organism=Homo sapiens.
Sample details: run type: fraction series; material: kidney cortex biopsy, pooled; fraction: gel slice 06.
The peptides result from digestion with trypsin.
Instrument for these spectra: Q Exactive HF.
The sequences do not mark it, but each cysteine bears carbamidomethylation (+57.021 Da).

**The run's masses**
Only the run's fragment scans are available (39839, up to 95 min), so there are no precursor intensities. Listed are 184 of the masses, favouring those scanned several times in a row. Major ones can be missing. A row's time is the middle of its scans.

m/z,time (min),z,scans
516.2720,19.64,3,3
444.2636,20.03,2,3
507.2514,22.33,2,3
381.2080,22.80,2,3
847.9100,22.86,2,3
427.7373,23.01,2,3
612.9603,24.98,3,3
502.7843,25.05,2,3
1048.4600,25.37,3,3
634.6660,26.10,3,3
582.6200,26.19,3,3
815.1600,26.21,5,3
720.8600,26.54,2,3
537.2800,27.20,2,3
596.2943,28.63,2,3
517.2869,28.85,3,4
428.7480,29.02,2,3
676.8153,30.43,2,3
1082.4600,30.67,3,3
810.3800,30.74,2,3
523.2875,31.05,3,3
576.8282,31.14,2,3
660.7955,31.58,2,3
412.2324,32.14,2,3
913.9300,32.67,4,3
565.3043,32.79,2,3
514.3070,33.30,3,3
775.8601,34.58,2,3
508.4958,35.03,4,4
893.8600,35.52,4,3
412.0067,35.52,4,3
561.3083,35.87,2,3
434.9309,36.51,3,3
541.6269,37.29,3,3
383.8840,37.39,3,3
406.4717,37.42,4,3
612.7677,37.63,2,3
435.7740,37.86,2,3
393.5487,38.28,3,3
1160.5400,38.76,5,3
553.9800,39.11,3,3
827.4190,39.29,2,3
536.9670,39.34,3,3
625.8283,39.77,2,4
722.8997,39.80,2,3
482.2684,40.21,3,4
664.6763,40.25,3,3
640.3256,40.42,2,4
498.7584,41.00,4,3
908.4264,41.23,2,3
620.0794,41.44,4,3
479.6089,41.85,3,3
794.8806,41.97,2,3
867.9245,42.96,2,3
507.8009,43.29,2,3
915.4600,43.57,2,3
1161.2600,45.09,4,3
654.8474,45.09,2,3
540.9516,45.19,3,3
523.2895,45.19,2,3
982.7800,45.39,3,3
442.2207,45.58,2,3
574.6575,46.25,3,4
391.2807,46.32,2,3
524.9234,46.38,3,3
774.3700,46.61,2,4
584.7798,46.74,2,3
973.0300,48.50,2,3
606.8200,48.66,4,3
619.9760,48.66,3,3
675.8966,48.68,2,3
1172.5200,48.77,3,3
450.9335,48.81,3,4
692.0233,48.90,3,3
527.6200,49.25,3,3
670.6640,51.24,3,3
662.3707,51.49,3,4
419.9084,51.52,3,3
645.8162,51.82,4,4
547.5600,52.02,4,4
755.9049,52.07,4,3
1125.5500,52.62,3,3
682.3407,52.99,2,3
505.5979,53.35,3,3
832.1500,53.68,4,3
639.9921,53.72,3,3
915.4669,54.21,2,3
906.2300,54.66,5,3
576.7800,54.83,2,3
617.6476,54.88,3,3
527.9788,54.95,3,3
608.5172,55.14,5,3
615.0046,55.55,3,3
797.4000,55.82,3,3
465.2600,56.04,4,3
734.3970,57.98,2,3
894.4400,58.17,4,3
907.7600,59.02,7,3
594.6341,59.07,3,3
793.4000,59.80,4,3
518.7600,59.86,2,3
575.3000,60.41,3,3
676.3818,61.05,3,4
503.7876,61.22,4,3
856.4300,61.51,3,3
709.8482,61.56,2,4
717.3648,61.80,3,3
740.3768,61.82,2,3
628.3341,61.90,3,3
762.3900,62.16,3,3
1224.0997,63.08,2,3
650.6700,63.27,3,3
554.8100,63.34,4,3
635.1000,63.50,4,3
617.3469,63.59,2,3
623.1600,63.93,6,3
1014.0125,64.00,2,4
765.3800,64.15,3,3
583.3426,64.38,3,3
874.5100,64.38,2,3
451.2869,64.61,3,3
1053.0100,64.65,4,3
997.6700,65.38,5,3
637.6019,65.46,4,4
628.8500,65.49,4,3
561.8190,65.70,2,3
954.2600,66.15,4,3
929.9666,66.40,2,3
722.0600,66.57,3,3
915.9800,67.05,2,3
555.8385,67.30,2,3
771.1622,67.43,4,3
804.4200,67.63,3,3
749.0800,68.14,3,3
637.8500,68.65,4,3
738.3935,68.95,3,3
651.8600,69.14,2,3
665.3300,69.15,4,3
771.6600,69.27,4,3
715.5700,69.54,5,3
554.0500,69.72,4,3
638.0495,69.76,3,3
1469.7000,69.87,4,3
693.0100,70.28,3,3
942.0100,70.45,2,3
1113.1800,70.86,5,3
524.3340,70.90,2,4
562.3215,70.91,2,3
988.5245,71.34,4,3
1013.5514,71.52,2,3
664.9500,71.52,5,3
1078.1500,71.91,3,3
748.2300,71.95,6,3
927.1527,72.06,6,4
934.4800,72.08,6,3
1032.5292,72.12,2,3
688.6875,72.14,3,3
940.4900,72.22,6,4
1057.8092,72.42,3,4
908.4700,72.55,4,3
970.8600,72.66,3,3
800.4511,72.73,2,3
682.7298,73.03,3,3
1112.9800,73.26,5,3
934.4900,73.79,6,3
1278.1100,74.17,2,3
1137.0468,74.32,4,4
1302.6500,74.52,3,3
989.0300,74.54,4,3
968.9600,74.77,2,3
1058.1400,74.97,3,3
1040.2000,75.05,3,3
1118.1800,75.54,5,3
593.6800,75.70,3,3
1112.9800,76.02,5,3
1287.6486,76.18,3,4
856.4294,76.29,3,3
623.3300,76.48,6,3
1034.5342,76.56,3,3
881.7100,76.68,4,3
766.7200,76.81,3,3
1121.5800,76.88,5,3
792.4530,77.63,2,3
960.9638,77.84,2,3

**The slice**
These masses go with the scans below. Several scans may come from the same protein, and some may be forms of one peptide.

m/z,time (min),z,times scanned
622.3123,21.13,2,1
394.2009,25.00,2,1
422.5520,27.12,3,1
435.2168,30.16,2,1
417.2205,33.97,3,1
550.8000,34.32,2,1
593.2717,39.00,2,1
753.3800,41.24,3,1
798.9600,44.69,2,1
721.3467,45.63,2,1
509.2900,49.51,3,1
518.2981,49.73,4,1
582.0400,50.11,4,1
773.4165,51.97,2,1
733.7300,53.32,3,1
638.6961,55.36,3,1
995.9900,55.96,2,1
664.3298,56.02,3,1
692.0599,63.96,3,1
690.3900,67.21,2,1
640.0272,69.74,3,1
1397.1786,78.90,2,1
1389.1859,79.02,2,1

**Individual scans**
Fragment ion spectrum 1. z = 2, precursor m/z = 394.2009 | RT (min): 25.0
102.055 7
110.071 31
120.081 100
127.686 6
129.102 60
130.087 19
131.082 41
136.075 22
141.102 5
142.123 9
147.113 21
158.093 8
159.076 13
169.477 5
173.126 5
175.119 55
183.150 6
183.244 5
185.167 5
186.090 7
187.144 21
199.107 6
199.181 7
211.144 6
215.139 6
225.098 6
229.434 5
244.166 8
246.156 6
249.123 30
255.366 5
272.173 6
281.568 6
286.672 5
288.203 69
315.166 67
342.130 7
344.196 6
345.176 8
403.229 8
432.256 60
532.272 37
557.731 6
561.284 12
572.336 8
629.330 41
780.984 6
Best hit: SAPEDLR
Confidence in the match: firm, 98%
Source protein: Serine/threonine-protein kinase 11-interacting protein (STK11IP, Q8N1F8)
Assigned peaks: y1 175.119, y2 288.203, y3 403.229, y4 532.272, y5 629.330, y5^2+ 315.166, b2 159.076, y1-NH3 158.093, a2 131.082, int. PED 342.130, E immonium 102.055

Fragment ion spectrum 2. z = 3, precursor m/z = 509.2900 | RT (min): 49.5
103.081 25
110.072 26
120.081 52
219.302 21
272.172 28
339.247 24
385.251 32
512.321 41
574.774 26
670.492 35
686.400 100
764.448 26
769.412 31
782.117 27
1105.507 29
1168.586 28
Best hit: RILEQEAGMLLPR
Confidence in the match: good, 90%
Source protein: 5-oxoprolinase (OPLAH, O14841)
Assigned peaks: y2 272.172, y3 385.251, y6 686.400, b4 512.321, b6 769.412

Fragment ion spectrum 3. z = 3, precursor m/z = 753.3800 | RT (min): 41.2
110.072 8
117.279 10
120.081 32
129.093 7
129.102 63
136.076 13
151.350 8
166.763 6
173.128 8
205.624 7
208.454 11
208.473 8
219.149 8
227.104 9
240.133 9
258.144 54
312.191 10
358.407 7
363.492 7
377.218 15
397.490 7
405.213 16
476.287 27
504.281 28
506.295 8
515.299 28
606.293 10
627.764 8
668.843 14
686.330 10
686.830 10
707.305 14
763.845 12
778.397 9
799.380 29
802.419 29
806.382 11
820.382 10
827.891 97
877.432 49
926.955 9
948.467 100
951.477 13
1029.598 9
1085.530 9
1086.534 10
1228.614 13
Best hit: SGLFVVGPESAGAHPGPACYRK with an M+1 precursor
Confidence in the match: good, 90%
Source protein: 5-oxoprolinase (OPLAH, O14841)
Assigned peaks: y8 948.467, y9 1085.530, y13^2+ 686.330, y15^2+ 799.380, y16^2+ 827.891, y17^2+ 877.432, y18^2+ 926.955, b3 258.144, b4 405.213, b5 504.281, y1-H2O 129.102, b3-H2O 240.133, a4 377.218, a5 476.287, int. PE 227.104, H immonium 110.072, F immonium 120.081, Y immonium 136.076, y13^2+ isotope 686.830, y9 isotope 1086.534

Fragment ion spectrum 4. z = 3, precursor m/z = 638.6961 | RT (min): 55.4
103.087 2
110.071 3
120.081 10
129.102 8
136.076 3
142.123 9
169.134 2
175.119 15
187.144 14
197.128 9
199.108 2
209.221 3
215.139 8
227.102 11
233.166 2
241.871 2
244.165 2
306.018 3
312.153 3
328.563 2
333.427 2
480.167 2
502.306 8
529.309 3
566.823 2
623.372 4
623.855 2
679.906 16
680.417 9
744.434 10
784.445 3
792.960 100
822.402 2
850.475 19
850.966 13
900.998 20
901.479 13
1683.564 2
Best hit: ITDPEILESRYPVILR
Confidence in the match: firm, 99%
Source protein: 5-oxoprolinase (OPLAH, O14841)
Assigned peaks: y1 175.119, y8^2+ 502.306, y9^2+ 566.823, y10^2+ 623.372, y11^2+ 679.906, y12^2+ 744.434, y13^2+ 792.960, y14^2+ 850.475, y15^2+ 900.998, b2 215.139, y13-NH3^2+ 784.445, b2-H2O 197.128, b3-H2O 312.153, a2 187.144, int. PE-CO 199.108, int. PE 227.102, Y immonium 136.076

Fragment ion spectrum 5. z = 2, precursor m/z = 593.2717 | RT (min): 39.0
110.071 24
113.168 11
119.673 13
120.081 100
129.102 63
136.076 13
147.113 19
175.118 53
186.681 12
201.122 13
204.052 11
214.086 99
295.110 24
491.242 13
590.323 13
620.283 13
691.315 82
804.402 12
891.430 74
Best hit: FM[+15.9949]SIAEQMGR
Confidence in the match: firm, 99%
Source protein: 5-oxoprolinase (OPLAH, O14841)
Assigned peaks: y1 175.118, y4 491.242, y5 620.283, y6 691.315, y7 804.402, y8 891.430, b2 295.110, int. SI 201.122, F immonium 120.081

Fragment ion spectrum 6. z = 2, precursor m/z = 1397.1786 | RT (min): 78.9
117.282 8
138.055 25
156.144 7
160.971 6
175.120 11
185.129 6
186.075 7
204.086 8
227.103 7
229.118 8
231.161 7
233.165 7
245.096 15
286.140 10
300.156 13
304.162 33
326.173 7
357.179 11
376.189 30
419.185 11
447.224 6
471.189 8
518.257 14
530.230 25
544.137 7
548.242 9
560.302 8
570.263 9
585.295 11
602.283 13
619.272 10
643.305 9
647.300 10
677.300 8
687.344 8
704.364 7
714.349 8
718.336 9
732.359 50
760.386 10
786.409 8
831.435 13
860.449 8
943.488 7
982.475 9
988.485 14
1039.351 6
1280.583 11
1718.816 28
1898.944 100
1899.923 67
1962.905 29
Best hit: GDLFDLAVPM[+15.9949]PEVLYEEVLEVDER
Confidence in the match: firm, 99%
Source protein: 5-oxoprolinase (OPLAH, O14841)
Assigned peaks: y1 175.120, y2 304.162, y3 419.185, y4 518.257, y5 647.300, y6 760.386, y8 988.485, y10 1280.583, y14 1718.816, y16 1962.905, b3 286.140, b5 548.242, b7 732.359, b8 831.435, y16-CH4SO 1898.944, b5-H2O 530.230, b6-H2O 643.305, b7-H2O 714.349, a7 704.364, int. DLA 300.156, int. PEV 326.173, int. DLF 376.189, int. FDLA 447.224, int. PM[+15.9949]PE 471.189, int. PM[+15.9949]PEV 570.263

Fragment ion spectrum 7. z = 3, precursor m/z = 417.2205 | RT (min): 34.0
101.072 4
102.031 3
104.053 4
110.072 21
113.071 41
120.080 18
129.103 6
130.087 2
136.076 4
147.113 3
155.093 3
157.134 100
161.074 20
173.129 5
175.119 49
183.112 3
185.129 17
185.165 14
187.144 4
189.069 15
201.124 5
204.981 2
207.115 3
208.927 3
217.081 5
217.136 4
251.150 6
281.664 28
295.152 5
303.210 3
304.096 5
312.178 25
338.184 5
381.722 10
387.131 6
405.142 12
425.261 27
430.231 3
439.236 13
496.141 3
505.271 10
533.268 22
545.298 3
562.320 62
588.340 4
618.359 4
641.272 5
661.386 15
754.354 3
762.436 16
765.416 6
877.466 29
Best hit: ALGMDTVHIHR
Confidence in the match: firm, 99%
Source protein: 5-oxoprolinase (OPLAH, O14841)
Assigned peaks: y1 175.119, y2 312.178, y3 425.261, y4 562.320, y4^2+ 281.664, y5 661.386, y6 762.436, y6^2+ 381.722, y7 877.466, y7^2+ 439.236, y9^2+ 533.268, b2 185.129, y2-NH3 295.152, y4-NH3 545.298, y7-H2O^2+ 430.231, a2 157.134, int. GM-CO 161.074, int. TV-CO 173.129, int. TV-H2O 183.112, int. GM 189.069, int. TV 201.124, int. DT 217.081, int. HI 251.150, int. GMD 304.096, int. TVH 338.184, int. GMDT 405.142, M immonium 104.053, H immonium 110.072

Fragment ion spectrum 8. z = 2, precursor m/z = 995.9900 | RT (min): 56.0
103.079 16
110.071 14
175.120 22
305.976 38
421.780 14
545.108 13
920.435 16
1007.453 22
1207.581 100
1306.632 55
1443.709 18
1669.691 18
Best hit: ELGFTHVSLSSEAMPMVR
Confidence in the match: good, 90%
Source protein: 5-oxoprolinase (OPLAH, O14841)
Assigned peaks: y1 175.120, y8 920.435, y9 1007.453, y11 1207.581, y12 1306.632, y13 1443.709, H immonium 110.071

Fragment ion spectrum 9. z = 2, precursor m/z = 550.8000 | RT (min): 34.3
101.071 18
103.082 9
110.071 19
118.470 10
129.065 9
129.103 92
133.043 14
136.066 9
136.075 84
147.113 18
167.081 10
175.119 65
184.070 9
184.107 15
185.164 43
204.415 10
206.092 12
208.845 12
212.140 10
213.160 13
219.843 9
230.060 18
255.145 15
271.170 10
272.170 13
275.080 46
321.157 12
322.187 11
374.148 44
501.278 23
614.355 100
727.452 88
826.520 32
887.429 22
Best hit: CNVIITQPR
Confidence in the match: firm, 99%
Source protein: ATP-dependent RNA helicase DHX30 (DHX30, Q7L2E3)
Assigned peaks: y1 175.119, y2 272.170, y4 501.278, y5 614.355, y6 727.452, y7 826.520, b2 275.080, b3 374.148, y2-NH3 255.145, a1 133.043, int. VI-CO 185.164, int. VI 213.160, Q immonium 101.071

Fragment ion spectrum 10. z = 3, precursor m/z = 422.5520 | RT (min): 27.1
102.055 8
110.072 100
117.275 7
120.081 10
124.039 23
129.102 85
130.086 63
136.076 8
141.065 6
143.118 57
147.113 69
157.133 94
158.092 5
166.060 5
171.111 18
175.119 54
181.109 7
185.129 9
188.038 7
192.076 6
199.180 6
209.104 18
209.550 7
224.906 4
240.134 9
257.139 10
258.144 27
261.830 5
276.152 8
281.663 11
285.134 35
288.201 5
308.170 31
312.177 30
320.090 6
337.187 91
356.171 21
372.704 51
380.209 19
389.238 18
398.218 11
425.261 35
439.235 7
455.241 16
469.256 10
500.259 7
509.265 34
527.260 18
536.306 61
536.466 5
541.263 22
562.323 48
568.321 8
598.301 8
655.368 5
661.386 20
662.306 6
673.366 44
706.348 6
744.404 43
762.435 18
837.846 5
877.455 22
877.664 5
Against scan 7, this peptide measures about 15.99 Da heavier. The peaks in common include scan 7's y2, y3, y4, y4^2+, y5, y6, y7 and y7^2+. Shifted by that mass, divided by the ion's charge: that scan's y9^2+ to 541.263.
Best hit: ALGM[+15.9949]DTVHIHR
Confidence in the match: firm, 99%
Source protein: 5-oxoprolinase (OPLAH, O14841)
Assigned peaks: y1 175.119, y2 312.177, y3 425.261, y4 562.323, y4^2+ 281.663, y5 661.386, y6 762.435, y7 877.455, y7^2+ 439.235, y9^2+ 541.263, b2 185.129, y1-NH3 158.092, y9-CH4SO^2+ 509.265, a2 157.133, int. GM[+15.9949]D 320.090, H immonium 110.072
Another precursor seems to contribute: VAHFLEK (2+, m/z 422.24): y1 147.113, b2 171.111, b3 308.170, y3 389.238, b4 455.241, y4 536.306, b5 568.321, y5 673.366, y6 744.404

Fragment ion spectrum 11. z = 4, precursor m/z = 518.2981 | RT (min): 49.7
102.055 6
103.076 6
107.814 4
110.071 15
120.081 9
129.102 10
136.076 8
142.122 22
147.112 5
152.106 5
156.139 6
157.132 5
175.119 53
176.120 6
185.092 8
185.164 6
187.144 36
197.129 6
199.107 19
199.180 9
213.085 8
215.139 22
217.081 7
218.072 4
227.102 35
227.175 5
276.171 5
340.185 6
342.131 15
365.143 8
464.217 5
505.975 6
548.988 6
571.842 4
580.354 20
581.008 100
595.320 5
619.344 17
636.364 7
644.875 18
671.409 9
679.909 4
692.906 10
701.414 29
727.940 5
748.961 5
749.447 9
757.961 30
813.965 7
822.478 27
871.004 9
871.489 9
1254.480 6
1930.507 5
Against scan 4, this peptide measures about 156.10 Da heavier. Shared peaks include scan 4's b2 and y1. Moved by the same mass, divided by the ion's charge: scan 4's y8^2+ to 580.354 (y9^2+ here), y9^2+ to 644.875 (y10^2+ here), y10^2+ to 701.414 (y11^2+ here), y11^2+ to 757.961 (y12^2+ here), y12^2+ to 822.478 (y13^2+ here).
Best hit: ITDPEILESRYPVILRR
Confidence in the match: firm, 99%
Source protein: 5-oxoprolinase (OPLAH, O14841)
Assigned peaks: y1 175.119, y9^2+ 580.354, y10^2+ 644.875, y11^2+ 701.414, y12^2+ 757.961, y13^2+ 822.478, y14^2+ 871.004, y14^3+ 581.008, y15^3+ 619.344, b2 215.139, y9-NH3^2+ 571.842, y10-NH3^2+ 636.364, y11-NH3^2+ 692.906, y12-H2O^2+ 748.961, y12-NH3^2+ 749.447, y13-NH3^2+ 813.965, b2-H2O 197.129, a2 187.144, int. DP-CO 185.092, int. PE-CO 199.107, int. IL-CO 199.180, int. DP 213.085, int. TD 217.081, int. PE 227.102, int. IL 227.175, int. PEI 340.185, E immonium 102.055, Y immonium 136.076

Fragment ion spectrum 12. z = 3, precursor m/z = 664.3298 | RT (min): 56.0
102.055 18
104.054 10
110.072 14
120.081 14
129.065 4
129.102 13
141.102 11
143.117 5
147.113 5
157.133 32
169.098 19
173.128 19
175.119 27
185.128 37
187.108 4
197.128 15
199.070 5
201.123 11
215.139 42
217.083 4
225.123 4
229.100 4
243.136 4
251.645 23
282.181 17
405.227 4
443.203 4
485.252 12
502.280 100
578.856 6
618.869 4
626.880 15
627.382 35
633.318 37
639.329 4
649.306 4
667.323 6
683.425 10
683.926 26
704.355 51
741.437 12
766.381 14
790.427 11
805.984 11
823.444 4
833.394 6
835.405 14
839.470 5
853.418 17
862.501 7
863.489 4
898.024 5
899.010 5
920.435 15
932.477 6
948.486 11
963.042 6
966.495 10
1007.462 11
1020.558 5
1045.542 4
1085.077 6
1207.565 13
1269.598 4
Same neutral mass as scan 8, at another charge and at about the same time. Recurring here: scan 8's y1, y8, y9 and y11.
Best hit: ELGFTHVSLSSEAMPMVR
Confidence in the match: firm, 99%
Source protein: 5-oxoprolinase (OPLAH, O14841)
Assigned peaks: y1 175.119, y3 405.227, y4 502.280, y4^2+ 251.645, y5 633.318, y6 704.355, y7 833.394, y8 920.435, y9 1007.462, y11 1207.565, b2 243.136, y4-NH3 485.252, b2-H2O 225.123, b6-H2O 667.323, b7-H2O 766.381, b8-H2O 853.418, b9-H2O 966.495, b12-H2O 1269.598, a1 102.055, a2 215.139, int. VS-H2O 169.098, int. SL-CO 173.128, int. VS 187.108, int. SE-H2O 199.070, int. SL 201.123, int. SE 217.083, int. MP 229.100, int. GFTH 443.203, M immonium 104.054, H immonium 110.072, F immonium 120.081

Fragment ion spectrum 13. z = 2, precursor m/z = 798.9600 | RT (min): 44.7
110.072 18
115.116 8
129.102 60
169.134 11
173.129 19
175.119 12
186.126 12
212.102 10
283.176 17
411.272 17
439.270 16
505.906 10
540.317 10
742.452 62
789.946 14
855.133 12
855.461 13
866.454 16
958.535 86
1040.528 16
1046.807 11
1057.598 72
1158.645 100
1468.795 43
Best hit: KGGPVTVTDANLVLGR
Confidence in the match: firm, 99%
Source protein: 5-oxoprolinase (OPLAH, O14841)
Assigned peaks: y1 175.119, y7 742.452, y9 958.535, y10 1057.598, y11 1158.645, y15 1468.795, b2 186.126, b5 439.270, b6 540.317, b9 855.461, b11 1040.528, a5 411.272, p-H2O^2+ 789.946, int. GGP 212.102

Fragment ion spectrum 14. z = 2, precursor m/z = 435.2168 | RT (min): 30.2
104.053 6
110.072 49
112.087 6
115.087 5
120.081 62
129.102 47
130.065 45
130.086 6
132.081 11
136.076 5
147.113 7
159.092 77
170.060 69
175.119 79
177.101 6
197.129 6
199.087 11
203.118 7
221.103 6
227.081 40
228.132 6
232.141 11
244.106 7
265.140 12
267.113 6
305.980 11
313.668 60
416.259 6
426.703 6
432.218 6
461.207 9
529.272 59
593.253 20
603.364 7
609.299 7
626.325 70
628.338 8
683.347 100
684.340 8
Best hit: WGPPQER
Confidence in the match: firm, 99%
Source protein: Sodium-dependent phosphate transport protein 4 (SLC17A3, O00476)
Assigned peaks: y1 175.119, y3 432.218, y4 529.272, y4^2+ 265.140, y5 626.325, y5^2+ 313.668, y6 683.347, b2 244.106, y5-NH3 609.299, p-NH3^2+ 426.703, R-NH3 immonium 112.087, W immonium 159.092

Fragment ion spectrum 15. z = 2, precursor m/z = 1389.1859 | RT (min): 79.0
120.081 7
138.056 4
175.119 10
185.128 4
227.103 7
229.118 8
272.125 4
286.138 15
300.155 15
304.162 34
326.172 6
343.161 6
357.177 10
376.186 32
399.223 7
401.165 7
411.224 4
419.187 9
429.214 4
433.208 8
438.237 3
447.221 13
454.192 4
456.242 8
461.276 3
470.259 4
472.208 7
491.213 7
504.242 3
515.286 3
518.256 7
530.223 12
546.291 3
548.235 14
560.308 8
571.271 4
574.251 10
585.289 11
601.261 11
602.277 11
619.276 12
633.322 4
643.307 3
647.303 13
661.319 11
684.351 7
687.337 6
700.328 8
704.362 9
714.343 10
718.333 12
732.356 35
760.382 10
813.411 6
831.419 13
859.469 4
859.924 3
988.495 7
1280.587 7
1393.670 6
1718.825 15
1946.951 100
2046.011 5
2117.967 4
Against scan 6, the neutral mass is about 15.99 Da lighter. Recurring here: that scan's y1, y2, y3, y4, y5, y6, y8 and y10. Shifted by that mass: scan 6's y16 to 1946.951.
Best hit: GDLFDLAVPMPEVLYEEVLEVDER
Confidence in the match: firm, 99%
Source protein: 5-oxoprolinase (OPLAH, O14841)
Assigned peaks: y1 175.119, y2 304.162, y3 419.187, y4 518.256, y5 647.303, y6 760.382, y8 988.495, y10 1280.587, y11 1393.670, y14^2+ 859.924, y16 1946.951, y17 2046.011, b3 286.138, b4 433.208, b5 548.235, b6 661.319, b7 732.356, b8 831.419, b5-H2O 530.223, b6-H2O 643.307, b7-H2O 714.343, b8-H2O 813.411, a6 633.322, a7 704.362, int. LA 185.128, int. PE 227.103, int. DL 229.118, int. DLA 300.155, int. PEV 326.172, int. DLF 376.186, int. DLAV 399.223, int. FDLA 447.221, int. DLFD 491.213, F immonium 120.081

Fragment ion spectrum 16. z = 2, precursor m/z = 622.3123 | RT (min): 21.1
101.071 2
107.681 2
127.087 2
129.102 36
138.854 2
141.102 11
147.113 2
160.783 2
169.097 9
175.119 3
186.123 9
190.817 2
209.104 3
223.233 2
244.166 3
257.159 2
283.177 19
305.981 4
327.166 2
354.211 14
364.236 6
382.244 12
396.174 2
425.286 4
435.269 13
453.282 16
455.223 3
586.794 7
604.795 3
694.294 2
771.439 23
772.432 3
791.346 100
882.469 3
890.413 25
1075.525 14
Best hit: APGKVPNCSGTR
Confidence in the match: firm, 99%
Source protein: 5-oxoprolinase (OPLAH, O14841)
Assigned peaks: y1 175.119, y6 694.294, y7 791.346, y7^2+ 396.174, y8 890.413, y10 1075.525, y11^2+ 586.794, b2 169.097, b4 354.211, b5 453.282, b5-H2O 435.269, a2 141.102, a5 425.286, int. GK 186.123, int. PGK 283.177, int. PGKV 382.244

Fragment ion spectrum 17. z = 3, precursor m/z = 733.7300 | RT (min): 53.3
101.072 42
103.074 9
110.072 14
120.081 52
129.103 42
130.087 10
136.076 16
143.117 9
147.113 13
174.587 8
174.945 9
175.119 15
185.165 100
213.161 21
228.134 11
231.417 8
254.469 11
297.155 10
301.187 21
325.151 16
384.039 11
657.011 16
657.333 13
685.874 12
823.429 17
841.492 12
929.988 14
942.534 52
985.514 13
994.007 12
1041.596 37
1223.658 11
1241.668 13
Best hit: LVQGGVFQEEAVTEALRAPGK
Confidence in the match: firm, 99%
Source protein: 5-oxoprolinase (OPLAH, O14841)
Assigned peaks: y1 147.113, y3 301.187, y8 841.492, y9 942.534, y10 1041.596, y12 1241.668, y13^2+ 685.874, y15^2+ 823.429, y18^2+ 929.988, y19^2+ 994.007, b2 213.161, y1-H2O 129.103, y1-NH3 130.087, y12-H2O 1223.658, y19-NH3^2+ 985.514, a2 185.165, int. VQ 228.134, Q immonium 101.072, F immonium 120.081

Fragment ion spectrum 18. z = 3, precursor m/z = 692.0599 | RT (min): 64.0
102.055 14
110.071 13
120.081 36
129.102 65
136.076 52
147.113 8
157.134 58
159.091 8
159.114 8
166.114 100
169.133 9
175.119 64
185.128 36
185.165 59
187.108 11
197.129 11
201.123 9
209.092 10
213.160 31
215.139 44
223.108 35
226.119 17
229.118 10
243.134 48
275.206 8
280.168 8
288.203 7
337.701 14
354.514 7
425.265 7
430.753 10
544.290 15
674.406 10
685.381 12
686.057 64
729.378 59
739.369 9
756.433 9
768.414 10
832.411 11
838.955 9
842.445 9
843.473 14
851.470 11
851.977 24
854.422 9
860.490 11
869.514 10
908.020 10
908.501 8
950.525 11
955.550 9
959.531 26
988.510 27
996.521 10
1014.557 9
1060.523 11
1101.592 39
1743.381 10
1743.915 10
Best hit: ELLFREEALLSVLTERR
Confidence in the match: good, 90%
Source protein: 5-oxoprolinase (OPLAH, O14841)
Assigned peaks: y1 175.119, y2^2+ 166.114, y5^2+ 337.701, y7 860.490, y7^2+ 430.753, b2 243.134, b8 988.510, b9 1101.592, b16^2+ 950.525, y4-NH3 544.290, y6-NH3 756.433, y7-NH3 843.473, y14-NH3^2+ 851.470, y15-NH3^2+ 908.020, a1 102.055, a2 215.139, p-H2O^3+ 686.057, int. AL-CO 157.134, int. SV-CO 159.114, int. AL 185.128, int. VL-CO 185.165, int. SV 187.108, int. LS 201.123, int. VL 213.160, F immonium 120.081

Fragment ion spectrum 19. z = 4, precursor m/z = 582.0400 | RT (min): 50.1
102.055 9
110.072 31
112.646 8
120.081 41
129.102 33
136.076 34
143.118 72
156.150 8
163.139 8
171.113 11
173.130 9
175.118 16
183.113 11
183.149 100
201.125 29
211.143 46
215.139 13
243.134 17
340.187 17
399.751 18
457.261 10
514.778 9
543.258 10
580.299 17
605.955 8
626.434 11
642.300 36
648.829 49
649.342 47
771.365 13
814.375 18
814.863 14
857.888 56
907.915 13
Best hit: GLPLEVSSEDHMDDGSPIRLR with an M+2 precursor
Confidence in the match: good, 90%
Source protein: 5-oxoprolinase (OPLAH, O14841)
Assigned peaks: y1 175.118, y7^2+ 399.751, y8^2+ 457.261, y9^2+ 514.778, y10^2+ 580.299, y11^2+ 648.829, y14^2+ 814.375, y14^3+ 543.258, y15^2+ 857.888, b2 171.113, a2 143.118, int. PLE 340.187, E immonium 102.055, H immonium 110.072

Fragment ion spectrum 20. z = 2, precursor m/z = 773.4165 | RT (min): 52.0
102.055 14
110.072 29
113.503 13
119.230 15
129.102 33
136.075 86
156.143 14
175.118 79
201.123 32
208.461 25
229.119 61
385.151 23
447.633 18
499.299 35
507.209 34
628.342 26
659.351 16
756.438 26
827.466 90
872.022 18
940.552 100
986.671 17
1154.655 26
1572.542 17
Best hit: DLYDVLAKEPVQR
Confidence in the match: firm, 99%
Source protein: [F-actin]-monooxygenase MICAL1 (MICAL1, Q8TDZ2)
Assigned peaks: y1 175.118, y4 499.299, y5 628.342, y6 756.438, y8 940.552, y10 1154.655, b2 229.119, b4 507.209, a2 201.123, E immonium 102.055, Y immonium 136.075

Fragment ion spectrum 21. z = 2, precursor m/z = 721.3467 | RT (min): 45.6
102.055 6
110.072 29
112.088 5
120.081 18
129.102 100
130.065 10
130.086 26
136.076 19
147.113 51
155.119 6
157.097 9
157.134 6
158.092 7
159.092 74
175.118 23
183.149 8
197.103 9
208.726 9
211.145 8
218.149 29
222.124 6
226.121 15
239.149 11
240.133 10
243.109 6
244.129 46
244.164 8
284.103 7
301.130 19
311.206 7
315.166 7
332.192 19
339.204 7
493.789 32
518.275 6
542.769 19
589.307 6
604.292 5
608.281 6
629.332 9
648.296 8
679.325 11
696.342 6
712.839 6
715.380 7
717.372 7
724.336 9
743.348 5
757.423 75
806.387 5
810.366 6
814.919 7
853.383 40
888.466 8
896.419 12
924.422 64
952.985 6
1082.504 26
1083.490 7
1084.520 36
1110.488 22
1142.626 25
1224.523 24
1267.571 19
Best hit: GREFSFEAWNAK
Confidence in the match: firm, 99%
Source protein: General transcription factor II-I (GTF2I, P78347)
Assigned peaks: y1 147.113, y2 218.149, y3 332.192, y4 518.275, y5 589.307, b6 724.336, b7 853.383, b8 924.422, b9 1110.488, b10 1224.523, b11^2+ 648.296, y1-H2O 129.102, y1-NH3 130.086, y3-NH3 315.166, y9-NH3 1082.504, b2-NH3 197.103, a6 696.342, a8 896.419, p-NH3^2+ 712.839, E immonium 102.055, R-NH3 immonium 112.088, F immonium 120.081, W immonium 159.092

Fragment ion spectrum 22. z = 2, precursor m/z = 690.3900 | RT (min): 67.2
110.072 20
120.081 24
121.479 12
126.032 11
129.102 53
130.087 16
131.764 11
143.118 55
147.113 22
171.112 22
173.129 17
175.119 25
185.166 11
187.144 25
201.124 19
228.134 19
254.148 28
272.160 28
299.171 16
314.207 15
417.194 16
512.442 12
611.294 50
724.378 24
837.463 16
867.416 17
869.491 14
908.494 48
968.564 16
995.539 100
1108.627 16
Best hit: AVTLSALIYCLR
Confidence in the match: firm, 99%
Source protein: 5-oxoprolinase (OPLAH, O14841)
Assigned peaks: y1 175.119, y4 611.294, y5 724.378, y6 837.463, y7 908.494, y8 995.539, y9 1108.627, b2 171.112, b3 272.160, b3-H2O 254.148, a2 143.118, int. VT-CO 173.129, int. VT 201.124, int. VTL 314.207

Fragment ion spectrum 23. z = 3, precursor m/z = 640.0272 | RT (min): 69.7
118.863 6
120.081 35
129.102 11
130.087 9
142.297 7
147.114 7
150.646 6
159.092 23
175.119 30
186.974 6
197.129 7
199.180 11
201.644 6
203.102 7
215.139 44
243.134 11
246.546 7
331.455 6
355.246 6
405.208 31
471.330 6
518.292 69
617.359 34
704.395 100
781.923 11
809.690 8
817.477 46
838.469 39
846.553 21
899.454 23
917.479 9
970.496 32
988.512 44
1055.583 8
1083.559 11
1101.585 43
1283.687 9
Compared with scan 18, the neutral mass is about 156.10 Da lighter. Recurring here: scan 18's b2, b8, b9 and y1. Moved by the same mass: scan 18's y7 to 704.395 (y6 here).
Best hit: ELLFREEALLSVLTER
Confidence in the match: firm, 99%
Source protein: 5-oxoprolinase (OPLAH, O14841)
Assigned peaks: y1 175.119, y3 405.208, y4 518.292, y5 617.359, y6 704.395, y7 817.477, y13^2+ 781.923, y14^2+ 838.469, b2 243.134, b7 917.479, b8 988.512, b9 1101.585, b7-H2O 899.454, b8-H2O 970.496, b11-H2O 1283.687, a2 215.139, F immonium 120.081

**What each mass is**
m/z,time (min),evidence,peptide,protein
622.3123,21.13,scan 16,APGKVPNCSGTR,OPLAH
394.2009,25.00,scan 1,SAPEDLR,STK11IP
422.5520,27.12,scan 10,ALGM[+15.9949]DTVHIHR,OPLAH
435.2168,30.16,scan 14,WGPPQER,SLC17A3
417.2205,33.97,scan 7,ALGMDTVHIHR,OPLAH
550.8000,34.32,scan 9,CNVIITQPR,DHX30
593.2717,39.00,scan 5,FM[+15.9949]SIAEQMGR,OPLAH
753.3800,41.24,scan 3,SGLFVVGPESAGAHPGPACYRK with an M+1 precursor,OPLAH
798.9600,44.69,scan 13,KGGPVTVTDANLVLGR,OPLAH
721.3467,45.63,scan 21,GREFSFEAWNAK,GTF2I
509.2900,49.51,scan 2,RILEQEAGMLLPR,OPLAH
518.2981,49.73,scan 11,ITDPEILESRYPVILRR,OPLAH
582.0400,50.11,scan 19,GLPLEVSSEDHMDDGSPIRLR with an M+2 precursor,OPLAH
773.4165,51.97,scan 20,DLYDVLAKEPVQR,MICAL1
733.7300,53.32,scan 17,LVQGGVFQEEAVTEALRAPGK,OPLAH
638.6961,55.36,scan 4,ITDPEILESRYPVILR,OPLAH
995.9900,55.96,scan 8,ELGFTHVSLSSEAMPMVR,OPLAH
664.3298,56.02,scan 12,ELGFTHVSLSSEAMPMVR,OPLAH
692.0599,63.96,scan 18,ELLFREEALLSVLTERR,OPLAH
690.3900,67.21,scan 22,AVTLSALIYCLR,OPLAH
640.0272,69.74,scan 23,ELLFREEALLSVLTER,OPLAH
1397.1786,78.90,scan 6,GDLFDLAVPM[+15.9949]PEVLYEEVLEVDER,OPLAH
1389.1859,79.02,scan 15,GDLFDLAVPMPEVLYEEVLEVDER,OPLAH

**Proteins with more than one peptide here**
- Scans 2, 3, 4, 5, 6, 7, 8, 10, 11, 12, 13, 15, 16, 17, 18, 19, 22 and 23: 15 peptides of 5-oxoprolinase (OPLAH, O14841). These scans cover residues 53-65, 116-139, 210-227, 364-400, 502-512, 745-754, 886-914, 979-999, 1029-1040, 1145-1161 and 1183-1199 of its 1288 residues.